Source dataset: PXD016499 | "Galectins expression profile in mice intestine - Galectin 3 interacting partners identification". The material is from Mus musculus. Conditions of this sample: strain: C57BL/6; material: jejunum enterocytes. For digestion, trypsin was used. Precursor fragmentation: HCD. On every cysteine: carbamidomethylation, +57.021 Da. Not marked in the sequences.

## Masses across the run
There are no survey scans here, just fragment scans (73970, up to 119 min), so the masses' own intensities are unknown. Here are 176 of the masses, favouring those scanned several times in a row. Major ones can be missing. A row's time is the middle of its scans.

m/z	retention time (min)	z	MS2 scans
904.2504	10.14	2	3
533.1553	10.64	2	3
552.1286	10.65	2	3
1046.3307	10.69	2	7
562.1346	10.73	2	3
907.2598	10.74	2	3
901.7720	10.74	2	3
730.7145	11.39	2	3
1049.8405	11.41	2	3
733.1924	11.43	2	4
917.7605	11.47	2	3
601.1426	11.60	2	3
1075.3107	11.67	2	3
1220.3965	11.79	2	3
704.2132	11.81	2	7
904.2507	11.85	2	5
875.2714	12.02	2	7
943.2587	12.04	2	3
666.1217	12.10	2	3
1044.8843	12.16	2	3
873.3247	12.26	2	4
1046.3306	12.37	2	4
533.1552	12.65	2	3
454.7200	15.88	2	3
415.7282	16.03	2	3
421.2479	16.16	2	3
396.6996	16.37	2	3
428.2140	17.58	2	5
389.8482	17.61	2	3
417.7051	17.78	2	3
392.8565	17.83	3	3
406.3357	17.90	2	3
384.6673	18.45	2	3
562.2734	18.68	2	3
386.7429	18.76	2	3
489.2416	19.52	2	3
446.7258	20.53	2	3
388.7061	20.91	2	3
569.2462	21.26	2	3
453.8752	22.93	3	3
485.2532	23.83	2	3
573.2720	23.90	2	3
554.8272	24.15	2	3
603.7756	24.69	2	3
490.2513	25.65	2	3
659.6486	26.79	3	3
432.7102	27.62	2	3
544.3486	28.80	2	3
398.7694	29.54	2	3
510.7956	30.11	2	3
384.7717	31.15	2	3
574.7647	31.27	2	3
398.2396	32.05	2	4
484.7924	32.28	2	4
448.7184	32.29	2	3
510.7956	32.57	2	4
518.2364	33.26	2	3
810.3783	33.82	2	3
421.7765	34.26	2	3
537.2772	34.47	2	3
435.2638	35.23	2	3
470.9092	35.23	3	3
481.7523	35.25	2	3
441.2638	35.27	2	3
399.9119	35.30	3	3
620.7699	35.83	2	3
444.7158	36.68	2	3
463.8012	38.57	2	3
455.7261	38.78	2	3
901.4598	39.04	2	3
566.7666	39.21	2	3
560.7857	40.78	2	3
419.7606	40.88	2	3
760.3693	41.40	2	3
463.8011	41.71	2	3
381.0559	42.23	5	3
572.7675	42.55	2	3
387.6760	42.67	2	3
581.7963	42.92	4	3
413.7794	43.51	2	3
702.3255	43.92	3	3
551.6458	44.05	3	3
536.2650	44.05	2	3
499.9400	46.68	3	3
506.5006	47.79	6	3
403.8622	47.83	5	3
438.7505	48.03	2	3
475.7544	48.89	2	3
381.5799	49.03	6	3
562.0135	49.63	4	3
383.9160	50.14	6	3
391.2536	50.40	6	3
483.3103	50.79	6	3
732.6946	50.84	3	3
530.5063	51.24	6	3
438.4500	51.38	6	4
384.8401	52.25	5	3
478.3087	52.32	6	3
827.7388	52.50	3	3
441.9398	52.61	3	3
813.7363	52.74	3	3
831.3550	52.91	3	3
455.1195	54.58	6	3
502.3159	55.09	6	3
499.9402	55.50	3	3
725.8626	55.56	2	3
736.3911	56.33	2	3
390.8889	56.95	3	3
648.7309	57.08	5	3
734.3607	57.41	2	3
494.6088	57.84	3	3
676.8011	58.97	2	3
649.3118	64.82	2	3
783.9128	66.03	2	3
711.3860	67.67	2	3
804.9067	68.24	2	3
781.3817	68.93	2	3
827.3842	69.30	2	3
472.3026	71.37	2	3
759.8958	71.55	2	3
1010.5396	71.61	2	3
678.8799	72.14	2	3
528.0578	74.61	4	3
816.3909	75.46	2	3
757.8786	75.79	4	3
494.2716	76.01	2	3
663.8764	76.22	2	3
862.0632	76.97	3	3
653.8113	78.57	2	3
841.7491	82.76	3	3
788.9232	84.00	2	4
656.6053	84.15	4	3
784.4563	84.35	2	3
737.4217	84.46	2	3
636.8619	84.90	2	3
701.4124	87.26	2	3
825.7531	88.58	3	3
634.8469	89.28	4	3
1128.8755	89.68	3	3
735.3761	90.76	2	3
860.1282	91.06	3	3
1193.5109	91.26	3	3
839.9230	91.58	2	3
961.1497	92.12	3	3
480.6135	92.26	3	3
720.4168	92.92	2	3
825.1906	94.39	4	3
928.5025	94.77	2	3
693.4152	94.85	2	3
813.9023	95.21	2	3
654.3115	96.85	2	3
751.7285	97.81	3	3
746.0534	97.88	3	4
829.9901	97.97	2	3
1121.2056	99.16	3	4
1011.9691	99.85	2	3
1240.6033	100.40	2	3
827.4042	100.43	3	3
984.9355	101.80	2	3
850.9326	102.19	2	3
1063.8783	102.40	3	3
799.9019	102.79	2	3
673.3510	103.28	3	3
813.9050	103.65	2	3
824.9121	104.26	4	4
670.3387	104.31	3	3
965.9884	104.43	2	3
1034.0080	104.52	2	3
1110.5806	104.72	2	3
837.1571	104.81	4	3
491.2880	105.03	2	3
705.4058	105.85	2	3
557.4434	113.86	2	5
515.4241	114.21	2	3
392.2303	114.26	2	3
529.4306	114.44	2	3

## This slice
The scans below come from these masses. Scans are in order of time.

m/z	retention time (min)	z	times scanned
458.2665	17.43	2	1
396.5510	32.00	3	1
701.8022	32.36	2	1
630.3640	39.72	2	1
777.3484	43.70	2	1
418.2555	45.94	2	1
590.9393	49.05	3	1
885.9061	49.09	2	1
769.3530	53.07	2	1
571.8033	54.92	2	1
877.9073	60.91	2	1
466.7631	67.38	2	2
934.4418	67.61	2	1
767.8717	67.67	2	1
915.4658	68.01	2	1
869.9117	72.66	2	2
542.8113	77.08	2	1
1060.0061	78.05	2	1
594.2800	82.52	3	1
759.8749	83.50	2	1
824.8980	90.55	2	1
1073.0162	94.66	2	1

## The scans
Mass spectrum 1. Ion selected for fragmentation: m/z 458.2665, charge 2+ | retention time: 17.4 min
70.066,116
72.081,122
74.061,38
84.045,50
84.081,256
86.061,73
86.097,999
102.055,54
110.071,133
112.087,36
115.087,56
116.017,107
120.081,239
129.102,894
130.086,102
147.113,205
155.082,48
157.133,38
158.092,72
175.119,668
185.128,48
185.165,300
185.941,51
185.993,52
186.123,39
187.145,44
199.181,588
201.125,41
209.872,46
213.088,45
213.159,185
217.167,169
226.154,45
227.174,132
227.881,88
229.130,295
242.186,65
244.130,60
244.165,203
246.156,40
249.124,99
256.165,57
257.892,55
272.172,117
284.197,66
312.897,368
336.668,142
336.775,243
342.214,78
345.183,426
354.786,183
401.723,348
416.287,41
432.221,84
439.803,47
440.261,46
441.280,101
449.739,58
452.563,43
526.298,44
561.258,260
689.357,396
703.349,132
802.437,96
Assigned peaks: no ion series assigned
Sequence: none found

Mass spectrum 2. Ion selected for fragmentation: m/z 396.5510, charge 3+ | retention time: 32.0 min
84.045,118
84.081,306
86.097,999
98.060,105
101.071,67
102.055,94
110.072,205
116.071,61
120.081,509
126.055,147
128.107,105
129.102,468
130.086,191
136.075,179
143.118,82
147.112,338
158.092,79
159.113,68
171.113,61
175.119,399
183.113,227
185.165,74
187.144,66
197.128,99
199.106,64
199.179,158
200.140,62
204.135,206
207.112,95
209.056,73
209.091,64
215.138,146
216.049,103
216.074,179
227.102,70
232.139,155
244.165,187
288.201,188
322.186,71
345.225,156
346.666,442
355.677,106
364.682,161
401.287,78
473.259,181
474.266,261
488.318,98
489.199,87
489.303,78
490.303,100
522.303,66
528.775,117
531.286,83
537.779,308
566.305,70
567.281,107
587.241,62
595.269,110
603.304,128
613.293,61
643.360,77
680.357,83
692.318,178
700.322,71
Assigned peaks:
  84.045 imm. E-H2O
  86.097 imm. L/I
  102.055 imm. E
  158.092 y1-NH3
  175.119 y1
  215.138 a2
  288.201 y2
  401.287 y3
  473.259 y8++
  488.318 y4
  528.775 y9-H2O++
  537.779 y9++
  567.281 b5-H2O
  700.322 b6
Sequence: LEREGDSLLR (prob. 99%)

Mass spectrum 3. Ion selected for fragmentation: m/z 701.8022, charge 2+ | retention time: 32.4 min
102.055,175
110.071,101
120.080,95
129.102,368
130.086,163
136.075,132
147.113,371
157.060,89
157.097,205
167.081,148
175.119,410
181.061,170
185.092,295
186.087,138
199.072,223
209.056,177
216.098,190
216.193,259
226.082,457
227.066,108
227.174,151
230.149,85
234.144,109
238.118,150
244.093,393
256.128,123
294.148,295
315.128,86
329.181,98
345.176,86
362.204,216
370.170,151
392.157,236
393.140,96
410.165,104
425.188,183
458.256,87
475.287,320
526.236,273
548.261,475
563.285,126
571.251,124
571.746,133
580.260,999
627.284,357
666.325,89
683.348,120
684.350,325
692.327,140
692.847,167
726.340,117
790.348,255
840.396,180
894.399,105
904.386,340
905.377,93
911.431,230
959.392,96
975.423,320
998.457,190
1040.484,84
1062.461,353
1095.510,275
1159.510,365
Assigned peaks:
  102.055 a1
  129.102 y1-H2O
  130.086 y1-NH3
  136.075 imm. Y
  147.113 y1
  157.097 int. PS-CO
  167.081 int. PS-H2O
  185.092 int. PS
  186.087 int. AN
  216.098 a2
  226.082 b2-H2O
  227.066 b2-NH3
  230.149 y2-CH4SO
  238.118 int. PSA-H2O
  244.093 b2
  256.128 int. PSA
  294.148 y2
  370.170 int. NPSA
  410.165 b4-H2O
  425.188 y3
  526.236 y4
  548.261 y10-CH4SO++
  563.285 y5-CH4SO
  571.251 y10-H2O++
  571.746 y10-NH3++
  580.260 y10++
  627.284 y5
  790.348 y6
  840.396 y7-CH4SO
  904.386 y7
  911.431 y8-CH4SO
  975.423 y8
  998.457 y9-CH4SO
  1062.461 y9
  1095.510 y10-CH4SO
  1159.510 y10
Sequence: ENPSANYTTMM(ox)K (prob. 95%)

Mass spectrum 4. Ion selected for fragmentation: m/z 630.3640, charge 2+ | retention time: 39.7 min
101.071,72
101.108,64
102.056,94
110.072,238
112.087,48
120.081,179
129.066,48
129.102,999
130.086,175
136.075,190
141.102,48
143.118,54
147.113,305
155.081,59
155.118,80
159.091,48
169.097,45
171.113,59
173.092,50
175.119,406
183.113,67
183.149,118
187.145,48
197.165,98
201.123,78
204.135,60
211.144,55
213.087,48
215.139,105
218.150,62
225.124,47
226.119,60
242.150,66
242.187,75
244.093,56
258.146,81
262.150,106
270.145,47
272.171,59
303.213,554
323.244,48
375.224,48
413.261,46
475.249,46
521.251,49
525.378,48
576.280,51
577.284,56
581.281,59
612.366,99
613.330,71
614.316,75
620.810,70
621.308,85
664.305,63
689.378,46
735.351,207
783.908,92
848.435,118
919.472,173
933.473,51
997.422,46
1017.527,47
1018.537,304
Assigned peaks:
  101.108 a1
  129.102 y1-H2O
  130.086 y1-NH3
  147.113 y1
  242.150 int. AIG
  242.187 b2
  323.244 b3-H2O
  375.224 y3
  525.378 b5
  577.284 y5
  735.351 y7
  848.435 y8
  919.472 y9
  1018.537 y10
Sequence: KIVAIGTSDLDK (prob. 99%)

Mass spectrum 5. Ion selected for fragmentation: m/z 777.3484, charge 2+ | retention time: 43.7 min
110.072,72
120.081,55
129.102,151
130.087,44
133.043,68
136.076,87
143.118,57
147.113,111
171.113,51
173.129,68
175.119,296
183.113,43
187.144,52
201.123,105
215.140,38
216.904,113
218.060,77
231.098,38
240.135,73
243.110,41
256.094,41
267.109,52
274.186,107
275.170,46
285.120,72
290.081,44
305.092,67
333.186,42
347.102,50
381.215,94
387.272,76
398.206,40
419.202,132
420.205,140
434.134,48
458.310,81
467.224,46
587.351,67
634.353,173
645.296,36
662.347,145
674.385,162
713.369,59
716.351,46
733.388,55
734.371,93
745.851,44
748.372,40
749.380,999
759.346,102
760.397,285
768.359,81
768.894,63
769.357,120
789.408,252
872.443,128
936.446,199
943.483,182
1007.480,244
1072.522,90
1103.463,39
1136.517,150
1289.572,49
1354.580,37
Assigned peaks:
  133.043 imm. C(cam)
  173.129 a2
  175.119 y1
  183.113 b2-H2O
  201.123 b2
  240.135 b3-H2O
  274.186 y2
  305.092 int. SGC
  347.102 int. GCE
  387.272 y3
  434.134 int. SGCE
  458.310 y4
  587.351 y5
  674.385 y6
  789.408 y7
  872.443 y8-CH4SO
  936.446 y8
  943.483 y9-CH4SO
  1007.480 y9
  1072.522 y10-CH4SO
  1136.517 y10
  1289.572 y12-CH4SO
Sequence: LSGCEAM(ox)DSEALVR (prob. 99%)

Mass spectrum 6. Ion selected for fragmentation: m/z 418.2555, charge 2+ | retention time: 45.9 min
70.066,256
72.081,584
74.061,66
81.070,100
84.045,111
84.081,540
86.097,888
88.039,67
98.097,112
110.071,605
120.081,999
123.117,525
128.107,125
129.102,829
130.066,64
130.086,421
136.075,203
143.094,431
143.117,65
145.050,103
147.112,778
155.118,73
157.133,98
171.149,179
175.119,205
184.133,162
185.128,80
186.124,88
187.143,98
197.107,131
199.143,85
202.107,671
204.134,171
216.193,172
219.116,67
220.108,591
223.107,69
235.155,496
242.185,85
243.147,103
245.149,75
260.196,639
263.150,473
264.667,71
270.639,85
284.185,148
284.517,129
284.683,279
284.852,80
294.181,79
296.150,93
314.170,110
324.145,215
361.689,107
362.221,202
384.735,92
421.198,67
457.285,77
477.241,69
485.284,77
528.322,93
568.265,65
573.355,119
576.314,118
Assigned peaks:
  72.081 imm. V
  84.081 imm. K-NH3
  86.097 imm. L/I
  88.039 imm. D
  98.097 a1
  110.071 imm. H
  129.102 y1-H2O
  130.086 y1-NH3
  147.112 y1
  235.155 a2
  242.185 y2-H2O
  260.196 y2
  263.150 b2
  314.170 int. VVD
  362.221 b3
  573.355 y5
  576.314 b5
Sequence: (+26)-VHVVDLK (prob. 85%)

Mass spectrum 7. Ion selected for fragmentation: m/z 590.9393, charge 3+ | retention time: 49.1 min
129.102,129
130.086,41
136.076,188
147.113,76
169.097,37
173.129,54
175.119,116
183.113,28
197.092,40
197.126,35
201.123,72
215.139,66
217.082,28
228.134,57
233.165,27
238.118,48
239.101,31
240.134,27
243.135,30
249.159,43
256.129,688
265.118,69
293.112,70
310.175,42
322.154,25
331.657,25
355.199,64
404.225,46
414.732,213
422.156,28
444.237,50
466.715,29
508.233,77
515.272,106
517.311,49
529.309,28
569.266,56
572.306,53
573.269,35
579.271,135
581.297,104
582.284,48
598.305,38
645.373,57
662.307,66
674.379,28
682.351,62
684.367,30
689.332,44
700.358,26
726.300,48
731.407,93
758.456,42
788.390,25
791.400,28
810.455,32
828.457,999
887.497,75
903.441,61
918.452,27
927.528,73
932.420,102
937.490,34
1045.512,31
Assigned peaks:
  173.129 a2
  175.119 y1
  183.113 b2-H2O
  201.123 b2
  322.154 y2
  444.237 y3-CH4SO
  466.715 b8++
  508.233 y3
  515.272 y4-CH4SO
  579.271 y4
  662.307 y5-CH4SO
  726.300 y5
  932.420 b8
  1045.512 b9
Sequence: LSEKETEDLM(ox)AWM(ox)R (prob. 90%)

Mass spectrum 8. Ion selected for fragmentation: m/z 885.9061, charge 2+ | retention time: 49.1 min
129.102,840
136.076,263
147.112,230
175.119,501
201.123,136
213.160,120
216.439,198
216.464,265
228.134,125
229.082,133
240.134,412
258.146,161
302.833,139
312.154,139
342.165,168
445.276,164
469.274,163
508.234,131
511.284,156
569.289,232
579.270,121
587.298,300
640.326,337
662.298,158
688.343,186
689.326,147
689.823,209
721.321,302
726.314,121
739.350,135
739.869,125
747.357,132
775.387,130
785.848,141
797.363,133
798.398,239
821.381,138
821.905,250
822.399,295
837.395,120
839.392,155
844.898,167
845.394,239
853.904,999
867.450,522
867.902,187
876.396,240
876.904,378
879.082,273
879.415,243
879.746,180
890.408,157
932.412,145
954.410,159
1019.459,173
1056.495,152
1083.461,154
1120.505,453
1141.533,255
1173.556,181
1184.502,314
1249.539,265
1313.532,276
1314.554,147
Same neutral mass as scan 7, at another charge and at about the same time. The peaks in common include scan 7's b2, b8, y1, y3, y4 and y5.
Assigned peaks:
  175.119 y1
  201.123 b2
  312.154 b3-H2O
  508.234 y3
  569.289 b5-H2O
  579.270 y4
  587.298 b5
  688.343 b6
  689.326 y11-CH4SO++
  689.823 y11-CH4SO++ isotope
  721.321 y11++
  726.314 y5
  775.387 y6-CH4SO
  785.848 y12++
  839.392 y6
  853.904 precursor-CH4SO++
  876.904 precursor-H2O++
  932.412 b8
  954.410 y7
  1019.459 y8-CH4SO
  1083.461 y8
  1120.505 y9-CH4SO
  1184.502 y9
  1313.532 y10
Sequence: LSEKETEDLM(ox)AWM(ox)R (prob. 99%)

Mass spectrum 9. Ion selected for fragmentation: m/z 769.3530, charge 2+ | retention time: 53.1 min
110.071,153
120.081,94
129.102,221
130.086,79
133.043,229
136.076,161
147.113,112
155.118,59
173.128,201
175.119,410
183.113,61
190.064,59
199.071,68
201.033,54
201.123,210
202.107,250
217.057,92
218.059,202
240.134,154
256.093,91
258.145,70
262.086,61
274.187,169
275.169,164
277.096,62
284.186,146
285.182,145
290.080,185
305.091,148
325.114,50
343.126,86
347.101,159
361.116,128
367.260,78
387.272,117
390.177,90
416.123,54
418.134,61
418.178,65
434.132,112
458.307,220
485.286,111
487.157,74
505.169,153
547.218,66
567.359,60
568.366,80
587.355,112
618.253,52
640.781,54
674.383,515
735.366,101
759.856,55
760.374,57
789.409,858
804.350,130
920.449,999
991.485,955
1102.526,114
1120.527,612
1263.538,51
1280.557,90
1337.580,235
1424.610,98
Against scan 5, this peptide measures about 15.99 Da lighter. The peaks in common include scan 5's b2, y1, y2, y3, y4, y5, y6 and y7. Shifted by that mass: that scan's y8 to 920.449, y9 to 991.485, y10 to 1120.527.
Assigned peaks:
  133.043 imm. C(cam)
  173.128 a2
  175.119 y1
  183.113 b2-H2O
  190.064 int. GC-CO
  201.123 b2
  218.059 int. GC
  240.134 b3-H2O
  258.145 b3
  262.086 int. CE-CO
  274.187 y2
  290.080 int. CE
  305.091 int. SGC
  347.101 int. GCE
  361.116 int. CEA
  387.272 y3
  390.177 a4
  418.178 b4
  434.132 int. SGCE
  458.307 y4
  547.218 b5
  587.355 y5
  618.253 b6
  640.781 y11++
  674.383 y6
  789.409 y7
  920.449 y8
  991.485 y9
  1102.526 y10-H2O
  1120.527 y10
  1263.538 y11-NH3
  1280.557 y11
  1337.580 y12
  1424.610 y13
Sequence: LSGCEAMDSEALVR (prob. 99%)

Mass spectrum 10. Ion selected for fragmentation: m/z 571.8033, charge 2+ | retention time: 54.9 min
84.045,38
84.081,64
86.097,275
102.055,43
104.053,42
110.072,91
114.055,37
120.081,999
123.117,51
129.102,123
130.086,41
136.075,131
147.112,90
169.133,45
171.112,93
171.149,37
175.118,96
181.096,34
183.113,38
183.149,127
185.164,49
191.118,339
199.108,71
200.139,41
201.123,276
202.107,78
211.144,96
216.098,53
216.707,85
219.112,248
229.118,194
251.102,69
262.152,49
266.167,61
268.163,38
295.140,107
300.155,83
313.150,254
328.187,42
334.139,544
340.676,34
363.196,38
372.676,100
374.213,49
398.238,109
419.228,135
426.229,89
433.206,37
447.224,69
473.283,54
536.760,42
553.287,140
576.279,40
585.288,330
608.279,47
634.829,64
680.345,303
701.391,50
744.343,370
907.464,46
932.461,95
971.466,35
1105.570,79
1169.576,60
Assigned peaks:
  86.097 imm. L/I
  175.118 y1
  183.149 a2
  211.144 b2
  268.163 b3
  608.279 y5
  932.461 y9
Sequence: (+26)-IAGPGLSSCVR (prob. 30%)

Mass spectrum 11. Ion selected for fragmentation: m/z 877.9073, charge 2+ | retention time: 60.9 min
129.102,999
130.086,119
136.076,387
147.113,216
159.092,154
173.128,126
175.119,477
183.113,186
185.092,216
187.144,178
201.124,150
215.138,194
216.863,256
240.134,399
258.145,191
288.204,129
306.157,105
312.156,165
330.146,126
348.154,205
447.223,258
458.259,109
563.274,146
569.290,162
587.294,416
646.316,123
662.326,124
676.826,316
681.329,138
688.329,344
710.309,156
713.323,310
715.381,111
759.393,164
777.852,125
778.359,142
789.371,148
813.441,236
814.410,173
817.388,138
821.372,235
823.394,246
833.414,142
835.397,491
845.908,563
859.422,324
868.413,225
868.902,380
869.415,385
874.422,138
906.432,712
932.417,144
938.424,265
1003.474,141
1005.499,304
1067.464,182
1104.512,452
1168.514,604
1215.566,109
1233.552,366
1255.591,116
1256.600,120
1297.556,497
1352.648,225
Against scan 7, the neutral mass is about 16.00 Da lighter. The peaks in common include that scan's b2, b8 and y1. Moved by the same mass: scan 7's y2 to 306.157, y4 to 563.274, y5 to 710.309.
Assigned peaks:
  159.092 imm. W
  173.128 a2
  175.119 y1
  183.113 b2-H2O
  201.124 b2
  306.157 y2
  312.156 b3-H2O
  458.259 b4
  563.274 y4
  569.290 b5-H2O
  587.294 b5
  646.316 y5-CH4SO
  681.329 y11-CH4SO++
  710.309 y5
  713.323 y11++
  759.393 y6-CH4SO
  777.852 y12++
  778.359 y12++ isotope
  817.388 b7
  821.372 y13++
  823.394 y6
  845.908 precursor-CH4SO++
  868.902 precursor-H2O++
  874.422 y7-CH4SO
  932.417 b8
  938.424 y7
  1067.464 y8
  1104.512 y9-CH4SO
  1168.514 y9
  1233.552 y10-CH4SO
  1297.556 y10
Sequence: LSEKETEDLM(ox)AWMR (prob. 99%)

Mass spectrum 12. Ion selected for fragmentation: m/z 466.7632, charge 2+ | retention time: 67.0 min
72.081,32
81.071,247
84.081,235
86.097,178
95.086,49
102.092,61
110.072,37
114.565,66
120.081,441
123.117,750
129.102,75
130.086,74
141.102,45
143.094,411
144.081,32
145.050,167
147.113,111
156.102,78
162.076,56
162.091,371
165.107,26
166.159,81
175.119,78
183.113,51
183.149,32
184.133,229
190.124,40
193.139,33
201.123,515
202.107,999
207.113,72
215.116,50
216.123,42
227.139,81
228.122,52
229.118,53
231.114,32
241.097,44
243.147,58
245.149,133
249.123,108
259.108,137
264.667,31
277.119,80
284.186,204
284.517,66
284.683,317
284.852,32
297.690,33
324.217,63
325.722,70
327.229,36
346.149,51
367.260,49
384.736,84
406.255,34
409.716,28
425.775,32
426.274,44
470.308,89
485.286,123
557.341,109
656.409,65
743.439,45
Assigned peaks: no ion series assigned
Sequence: no peptide assigned

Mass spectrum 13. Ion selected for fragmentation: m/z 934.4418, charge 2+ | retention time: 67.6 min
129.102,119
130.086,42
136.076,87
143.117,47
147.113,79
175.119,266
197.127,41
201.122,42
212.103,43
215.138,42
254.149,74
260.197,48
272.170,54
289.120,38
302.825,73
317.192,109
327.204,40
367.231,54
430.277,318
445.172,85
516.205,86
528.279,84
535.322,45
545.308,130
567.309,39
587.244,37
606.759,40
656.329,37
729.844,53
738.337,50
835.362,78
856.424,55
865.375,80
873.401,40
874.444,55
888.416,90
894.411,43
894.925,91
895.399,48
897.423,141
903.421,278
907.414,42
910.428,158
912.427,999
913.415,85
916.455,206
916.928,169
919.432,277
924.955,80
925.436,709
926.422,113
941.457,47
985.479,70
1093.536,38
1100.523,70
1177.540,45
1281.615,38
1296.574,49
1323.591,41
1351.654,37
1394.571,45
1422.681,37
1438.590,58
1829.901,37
Assigned peaks:
  129.102 a2
  175.119 y1
  317.192 y3
  327.204 b4
  430.277 y4
  528.279 y5-NH3
  545.308 y5
  656.329 y6-H2O
  865.375 b9
  897.423 y17-NH3++
  925.436 precursor-H2O++
  985.479 y9-H2O
  1100.523 y10-NH3
  1323.591 b13
  1438.590 b14
Sequence: GVGIISEGNETVEDIAAR and a potassium ion in place of a proton (+37.956 Da), position not fixed by the fragments (prob. 40%)

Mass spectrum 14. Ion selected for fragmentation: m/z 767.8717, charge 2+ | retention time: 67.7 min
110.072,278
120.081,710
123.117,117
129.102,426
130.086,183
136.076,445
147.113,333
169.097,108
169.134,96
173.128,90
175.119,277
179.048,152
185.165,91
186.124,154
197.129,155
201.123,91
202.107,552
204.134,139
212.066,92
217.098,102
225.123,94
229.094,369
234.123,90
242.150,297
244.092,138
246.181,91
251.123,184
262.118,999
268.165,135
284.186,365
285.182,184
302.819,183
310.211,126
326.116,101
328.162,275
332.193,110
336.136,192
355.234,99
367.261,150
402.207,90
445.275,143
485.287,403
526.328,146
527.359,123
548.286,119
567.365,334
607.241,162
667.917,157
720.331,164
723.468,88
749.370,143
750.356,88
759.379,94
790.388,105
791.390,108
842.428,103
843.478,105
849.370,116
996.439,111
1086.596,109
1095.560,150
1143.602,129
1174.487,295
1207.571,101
Assigned peaks:
  120.081 imm. F
  129.102 y1-H2O
  130.086 y1-NH3
  136.076 imm. Y
  147.113 y1
  186.124 y2-H2O
  204.134 y2
  212.066 b2-NH3
  229.094 b2
  328.162 b3
  332.193 y3
  445.275 y4
  842.428 y7
  1207.571 y10
Sequence: NNVAFM(ox)SYFLQGK (prob. 99%)

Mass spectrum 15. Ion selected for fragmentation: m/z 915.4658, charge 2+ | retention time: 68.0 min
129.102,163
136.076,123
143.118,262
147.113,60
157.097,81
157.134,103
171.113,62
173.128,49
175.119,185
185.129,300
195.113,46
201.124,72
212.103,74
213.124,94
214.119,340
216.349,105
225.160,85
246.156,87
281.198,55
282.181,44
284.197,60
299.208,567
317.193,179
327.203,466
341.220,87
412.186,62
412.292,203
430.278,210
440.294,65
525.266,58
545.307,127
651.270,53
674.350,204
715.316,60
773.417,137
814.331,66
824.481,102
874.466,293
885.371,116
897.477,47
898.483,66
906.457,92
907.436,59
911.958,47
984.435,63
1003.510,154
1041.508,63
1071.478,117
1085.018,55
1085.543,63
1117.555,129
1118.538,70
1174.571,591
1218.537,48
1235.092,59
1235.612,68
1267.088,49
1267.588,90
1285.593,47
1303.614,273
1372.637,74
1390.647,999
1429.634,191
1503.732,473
Assigned peaks:
  129.102 a2
  143.118 int. GI-CO
  157.097 b2
  157.134 int. IA-CO
  171.113 int. GI
  173.128 int. IS-CO
  175.119 y1
  185.129 int. IA
  201.124 int. IS
  214.119 b3
  246.156 y2
  284.197 int. GII
  299.208 a4
  317.193 y3
  327.203 b4
  430.278 y4
  545.307 y5
  674.350 y6
  773.417 y7
  874.466 y8
  906.457 precursor-H2O++
  1003.510 y9
  1117.555 y10
  1174.571 y11
  1285.593 y12-H2O
  1303.614 y12
  1372.637 y13-H2O
  1390.647 y13
  1503.732 y14
Sequence: GVGIISEGNETVEDIAAR (prob. 99%)

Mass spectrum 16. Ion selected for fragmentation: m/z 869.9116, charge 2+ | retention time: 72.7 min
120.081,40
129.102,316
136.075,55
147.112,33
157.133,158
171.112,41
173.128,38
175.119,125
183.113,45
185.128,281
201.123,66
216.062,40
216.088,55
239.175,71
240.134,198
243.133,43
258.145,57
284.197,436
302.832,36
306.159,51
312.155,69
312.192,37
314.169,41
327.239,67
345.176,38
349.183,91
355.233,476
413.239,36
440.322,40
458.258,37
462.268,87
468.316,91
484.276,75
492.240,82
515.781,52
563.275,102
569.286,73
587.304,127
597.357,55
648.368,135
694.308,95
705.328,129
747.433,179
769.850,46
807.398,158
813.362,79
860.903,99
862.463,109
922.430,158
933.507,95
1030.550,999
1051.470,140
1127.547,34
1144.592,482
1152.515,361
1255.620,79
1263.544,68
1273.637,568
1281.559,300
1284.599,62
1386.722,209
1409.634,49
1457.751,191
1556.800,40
Against scan 11, the neutral mass is about 15.99 Da lighter. Shared peaks include that scan's b2, b4, b5, y1, y2 and y4. Moved by the same mass: that scan's y5 to 694.308, y6 to 807.398, y7 to 922.430, y8 to 1051.470, y9 to 1152.515.
Assigned peaks:
  173.128 a2
  175.119 y1
  183.113 b2-H2O
  201.123 b2
  306.159 y2
  312.155 b3-H2O
  345.176 int. SEK
  458.258 b4
  492.240 y3
  563.275 y4
  569.286 b5-H2O
  587.304 b5
  694.308 y5
  705.328 y11++
  769.850 y12++
  807.398 y6
  813.362 y13++
  860.903 precursor-H2O++
  922.430 y7
  1051.470 y8
  1152.515 y9
  1263.544 y10-H2O
  1281.559 y10
  1409.634 y11
Sequence: LSEKETEDLMAWMR (prob. 99%)

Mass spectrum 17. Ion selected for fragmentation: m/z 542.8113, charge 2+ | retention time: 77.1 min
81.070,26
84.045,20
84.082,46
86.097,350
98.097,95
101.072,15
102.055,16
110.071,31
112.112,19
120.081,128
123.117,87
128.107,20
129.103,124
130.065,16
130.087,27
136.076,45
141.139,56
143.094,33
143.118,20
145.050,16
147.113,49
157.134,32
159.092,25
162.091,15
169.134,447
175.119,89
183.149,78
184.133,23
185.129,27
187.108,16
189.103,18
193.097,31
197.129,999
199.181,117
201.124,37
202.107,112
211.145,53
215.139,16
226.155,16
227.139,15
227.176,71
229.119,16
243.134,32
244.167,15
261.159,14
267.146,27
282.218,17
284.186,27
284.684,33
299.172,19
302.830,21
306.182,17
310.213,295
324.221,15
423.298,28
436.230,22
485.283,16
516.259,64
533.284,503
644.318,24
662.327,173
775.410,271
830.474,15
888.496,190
Assigned peaks:
  84.045 imm. E-H2O
  86.097 imm. L/I
  98.097 a1
  102.055 imm. E
  120.081 imm. F
  157.134 int. AI-CO
  169.134 a2
  175.119 y1
  185.129 int. AI
  197.129 b2
  199.181 int. II-CO
  215.139 int. IE-CO
  227.176 int. II
  243.134 int. IE
  267.146 y5++
  282.218 a3
  310.213 b3
  423.298 b4
  436.230 y4
  516.259 y5-NH3
  533.284 y5
  644.318 y6-H2O
  662.327 y6
  775.410 y7
  888.496 y8
Sequence: (+26)-VAIIEPGGFR (prob. 85%)

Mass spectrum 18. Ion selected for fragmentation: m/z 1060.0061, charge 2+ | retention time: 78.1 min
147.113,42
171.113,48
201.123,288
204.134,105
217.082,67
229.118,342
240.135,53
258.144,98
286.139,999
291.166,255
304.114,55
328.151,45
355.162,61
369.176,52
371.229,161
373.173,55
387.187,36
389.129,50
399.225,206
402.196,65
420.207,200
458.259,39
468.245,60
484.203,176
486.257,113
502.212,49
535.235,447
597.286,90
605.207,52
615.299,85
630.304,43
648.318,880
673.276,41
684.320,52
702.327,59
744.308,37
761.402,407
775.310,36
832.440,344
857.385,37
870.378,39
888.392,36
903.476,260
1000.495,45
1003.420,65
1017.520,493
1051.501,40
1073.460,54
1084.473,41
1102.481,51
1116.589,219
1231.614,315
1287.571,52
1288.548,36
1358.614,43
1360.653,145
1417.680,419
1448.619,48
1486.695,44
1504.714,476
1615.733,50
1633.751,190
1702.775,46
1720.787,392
Assigned peaks:
  147.113 y1
  171.113 int. LG
  201.123 a2
  204.134 y2
  217.082 int. SE
  229.118 b2
  258.144 a3
  286.139 b3
  291.166 y3
  304.114 int. SES
  371.229 a4
  387.187 int. GLSE
  389.129 int. SGED
  399.225 b4
  402.196 y4-H2O
  420.207 y4
  458.259 a5
  468.245 b5-H2O
  486.257 b5
  535.235 y5
  597.286 b6-H2O
  615.299 b6
  630.304 y6-H2O
  648.318 y6
  684.320 b7-H2O
  702.327 b7
  761.402 y7
  832.440 y8
  870.378 b9-H2O
  888.392 b9
  903.476 y9
  1000.495 y10-NH3
  1003.420 b10
  1017.520 y10
  1084.473 b11-H2O
  1102.481 b11
  1116.589 y11
  1231.614 y12
  1287.571 b13
  1358.614 b14
  1360.653 y13
  1417.680 y14
  1486.695 y15-H2O
  1504.714 y15
  1615.733 y16-H2O
  1633.751 y16
  1702.775 y17-H2O
  1720.787 y17
Sequence: DLGLSESGEDVNAAILDESGK (prob. 99%)

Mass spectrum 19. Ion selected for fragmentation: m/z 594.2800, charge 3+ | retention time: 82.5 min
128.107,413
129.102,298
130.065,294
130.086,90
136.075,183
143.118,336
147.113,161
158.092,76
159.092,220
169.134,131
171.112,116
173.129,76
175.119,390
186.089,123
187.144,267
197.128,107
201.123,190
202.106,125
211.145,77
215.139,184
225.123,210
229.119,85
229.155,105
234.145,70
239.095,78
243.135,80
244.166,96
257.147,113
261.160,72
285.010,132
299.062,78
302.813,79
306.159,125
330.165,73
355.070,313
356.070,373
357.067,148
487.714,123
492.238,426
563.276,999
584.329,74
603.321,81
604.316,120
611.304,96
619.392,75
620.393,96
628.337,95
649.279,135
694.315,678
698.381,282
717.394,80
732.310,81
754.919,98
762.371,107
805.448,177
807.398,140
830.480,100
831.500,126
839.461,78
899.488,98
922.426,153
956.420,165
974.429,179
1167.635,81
Relative to scan 16, this peptide measures about 42.01 Da heavier. Shared peaks include scan 16's y1, y2, y3, y4, y5, y6 and y7. Moved by the same mass: scan 16's b2 to 243.135.
Assigned peaks:
  128.107 a1
  158.092 y1-NH3
  159.092 imm. W
  175.119 y1
  201.123 int. DL-CO
  215.139 a2
  225.123 b2-H2O
  229.119 int. DL
  243.135 b2
  306.159 y2
  487.714 b8++
  492.238 y3
  563.276 y4
  611.304 b5-H2O
  694.315 y5
  807.398 y6
  922.426 y7
  956.420 b8-H2O
  974.429 b8
Sequence: (ac)-LSEKETEDLMAWMR (prob. 90%)

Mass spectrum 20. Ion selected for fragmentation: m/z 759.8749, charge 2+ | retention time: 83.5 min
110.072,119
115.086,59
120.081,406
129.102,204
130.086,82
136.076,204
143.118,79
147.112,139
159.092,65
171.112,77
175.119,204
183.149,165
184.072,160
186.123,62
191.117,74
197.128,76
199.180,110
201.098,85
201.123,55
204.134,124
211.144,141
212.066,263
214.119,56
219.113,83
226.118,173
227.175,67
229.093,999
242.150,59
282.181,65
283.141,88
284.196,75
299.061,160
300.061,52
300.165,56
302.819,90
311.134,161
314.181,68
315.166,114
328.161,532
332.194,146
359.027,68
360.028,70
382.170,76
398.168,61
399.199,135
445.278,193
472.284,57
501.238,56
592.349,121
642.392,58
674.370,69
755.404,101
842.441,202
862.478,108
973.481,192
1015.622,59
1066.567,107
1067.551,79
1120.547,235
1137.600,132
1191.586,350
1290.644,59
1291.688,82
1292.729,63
Relative to scan 14, the neutral mass is about 15.99 Da lighter. The peaks in common include scan 14's b2, b3, y1, y2, y3, y4 and y7. Moved by the same mass: scan 14's y10 to 1191.586.
Assigned peaks:
  120.081 imm. F
  129.102 y1-H2O
  130.086 y1-NH3
  136.076 imm. Y
  147.112 y1
  186.123 y2-H2O
  191.117 int. AF-CO
  201.098 a2
  204.134 y2
  212.066 b2-NH3
  214.119 int. NV
  219.113 int. AF
  229.093 b2
  242.150 int. LQ
  300.165 a3
  311.134 b3-NH3
  314.181 y3-H2O
  315.166 y3-NH3
  328.161 b3
  332.194 y3
  382.170 b4-NH3
  398.168 int. SYF
  399.199 b4
  445.278 y4
  592.349 y5
  755.404 y6
  842.441 y7
  973.481 y8
  1120.547 y9
  1191.586 y10
  1290.644 y11
Sequence: NNVAFMSYFLQGK (prob. 99%)
Looks chimeric with: AVPLAGFGYGLPISR/2 at m/z 759.43, with b2 171.112, y1 175.119, y4 472.284, y6 642.392, y8 862.478, y10 1066.567, y11 1137.600

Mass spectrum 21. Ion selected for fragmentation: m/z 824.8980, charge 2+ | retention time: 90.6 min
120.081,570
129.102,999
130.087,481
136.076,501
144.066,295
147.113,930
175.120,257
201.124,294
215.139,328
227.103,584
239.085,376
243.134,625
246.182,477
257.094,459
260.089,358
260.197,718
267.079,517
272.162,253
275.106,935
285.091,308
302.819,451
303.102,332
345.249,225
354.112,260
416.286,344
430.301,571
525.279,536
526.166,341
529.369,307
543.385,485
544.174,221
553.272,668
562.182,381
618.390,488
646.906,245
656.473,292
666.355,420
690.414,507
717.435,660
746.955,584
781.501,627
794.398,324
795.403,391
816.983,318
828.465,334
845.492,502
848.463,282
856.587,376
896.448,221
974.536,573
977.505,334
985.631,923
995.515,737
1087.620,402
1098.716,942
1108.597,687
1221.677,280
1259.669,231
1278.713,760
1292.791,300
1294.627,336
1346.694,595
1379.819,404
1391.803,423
Assigned peaks:
  129.102 y1-H2O
  130.087 y1-NH3
  144.066 a1
  147.113 y1
  246.182 y2
  260.089 int. SGD
  275.106 a2
  285.091 b2-H2O
  303.102 b2
  345.249 y3
  416.286 y4
  529.369 y5
  544.174 b5-H2O
  562.182 b5
  717.435 y7
  828.465 y8-NH3
  845.492 y8
  974.536 y9
  1087.620 y10
  1259.669 y12
  1346.694 y13
Sequence: (ac)-EMSGDLEQGMLAVVK (prob. 75%)

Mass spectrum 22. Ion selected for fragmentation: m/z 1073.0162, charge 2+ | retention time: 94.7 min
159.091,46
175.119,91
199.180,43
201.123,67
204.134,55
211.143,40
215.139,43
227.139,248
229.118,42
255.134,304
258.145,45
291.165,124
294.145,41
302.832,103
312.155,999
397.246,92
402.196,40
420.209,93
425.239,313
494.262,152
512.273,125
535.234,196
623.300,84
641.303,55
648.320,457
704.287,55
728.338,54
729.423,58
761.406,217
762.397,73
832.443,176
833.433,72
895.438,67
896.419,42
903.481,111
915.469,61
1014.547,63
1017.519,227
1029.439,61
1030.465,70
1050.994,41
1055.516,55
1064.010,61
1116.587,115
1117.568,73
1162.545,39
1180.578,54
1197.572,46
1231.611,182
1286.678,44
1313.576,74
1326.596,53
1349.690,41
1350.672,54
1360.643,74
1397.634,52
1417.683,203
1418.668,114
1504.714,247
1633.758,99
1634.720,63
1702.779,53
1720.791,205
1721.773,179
Against scan 18, the neutral mass is about 26.02 Da heavier. The peaks in common include scan 18's y10, y11, y12, y13, y14, y15, y16 and y17. Shifted by that mass: scan 18's b2 to 255.134, b3 to 312.155, b4 to 425.239, b5 to 512.273, b6 to 641.303.
Assigned peaks:
  201.123 int. LS
  204.134 y2
  227.139 a2
  229.118 int. LD
  255.134 b2
  258.145 int. GLS
  291.165 y3
  294.145 b3-H2O
  312.155 b3
  397.246 a4
  402.196 y4-H2O
  420.209 y4
  425.239 b4
  494.262 b5-H2O
  512.273 b5
  535.234 y5
  623.300 b6-H2O
  641.303 b6
  648.320 y6
  728.338 b7
  761.406 y7
  832.443 y8
  903.481 y9
  1017.519 y10
  1029.439 b10
  1064.010 precursor-H2O++
  1116.587 y11
  1231.611 y12
  1313.576 b13
  1360.643 y13
  1417.683 y14
  1504.714 y15
  1633.758 y16
  1702.779 y17-H2O
  1720.791 y17
Sequence: (+26)-DLGLSESGEDVNAAILDESGK (prob. 85%)

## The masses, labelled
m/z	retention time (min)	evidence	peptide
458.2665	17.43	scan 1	unknown
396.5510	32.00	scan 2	LEREGDSLLR
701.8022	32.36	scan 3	ENPSANYTTMM(ox)K
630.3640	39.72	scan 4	KIVAIGTSDLDK
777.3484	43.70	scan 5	LSGCEAM(ox)DSEALVR
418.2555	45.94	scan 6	(+26)-VHVVDLK
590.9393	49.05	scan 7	LSEKETEDLM(ox)AWM(ox)R
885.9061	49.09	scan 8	LSEKETEDLM(ox)AWM(ox)R
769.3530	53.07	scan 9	LSGCEAMDSEALVR
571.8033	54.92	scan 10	(+26)-IAGPGLSSCVR (only a guess)
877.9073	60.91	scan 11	LSEKETEDLM(ox)AWMR
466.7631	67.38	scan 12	unknown
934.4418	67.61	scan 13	GVGIISEGNETVEDIAAR plus a potassium ion in place of a proton (+37.956 Da), site not determined (only a guess)
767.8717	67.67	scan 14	NNVAFM(ox)SYFLQGK
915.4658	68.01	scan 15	GVGIISEGNETVEDIAAR
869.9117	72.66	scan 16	LSEKETEDLMAWMR
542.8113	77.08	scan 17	(+26)-VAIIEPGGFR
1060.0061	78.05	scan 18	DLGLSESGEDVNAAILDESGK
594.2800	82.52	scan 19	(ac)-LSEKETEDLMAWMR
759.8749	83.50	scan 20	NNVAFMSYFLQGK
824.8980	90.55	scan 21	(ac)-EMSGDLEQGMLAVVK (uncertain)
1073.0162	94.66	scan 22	(+26)-DLGLSESGEDVNAAILDESGK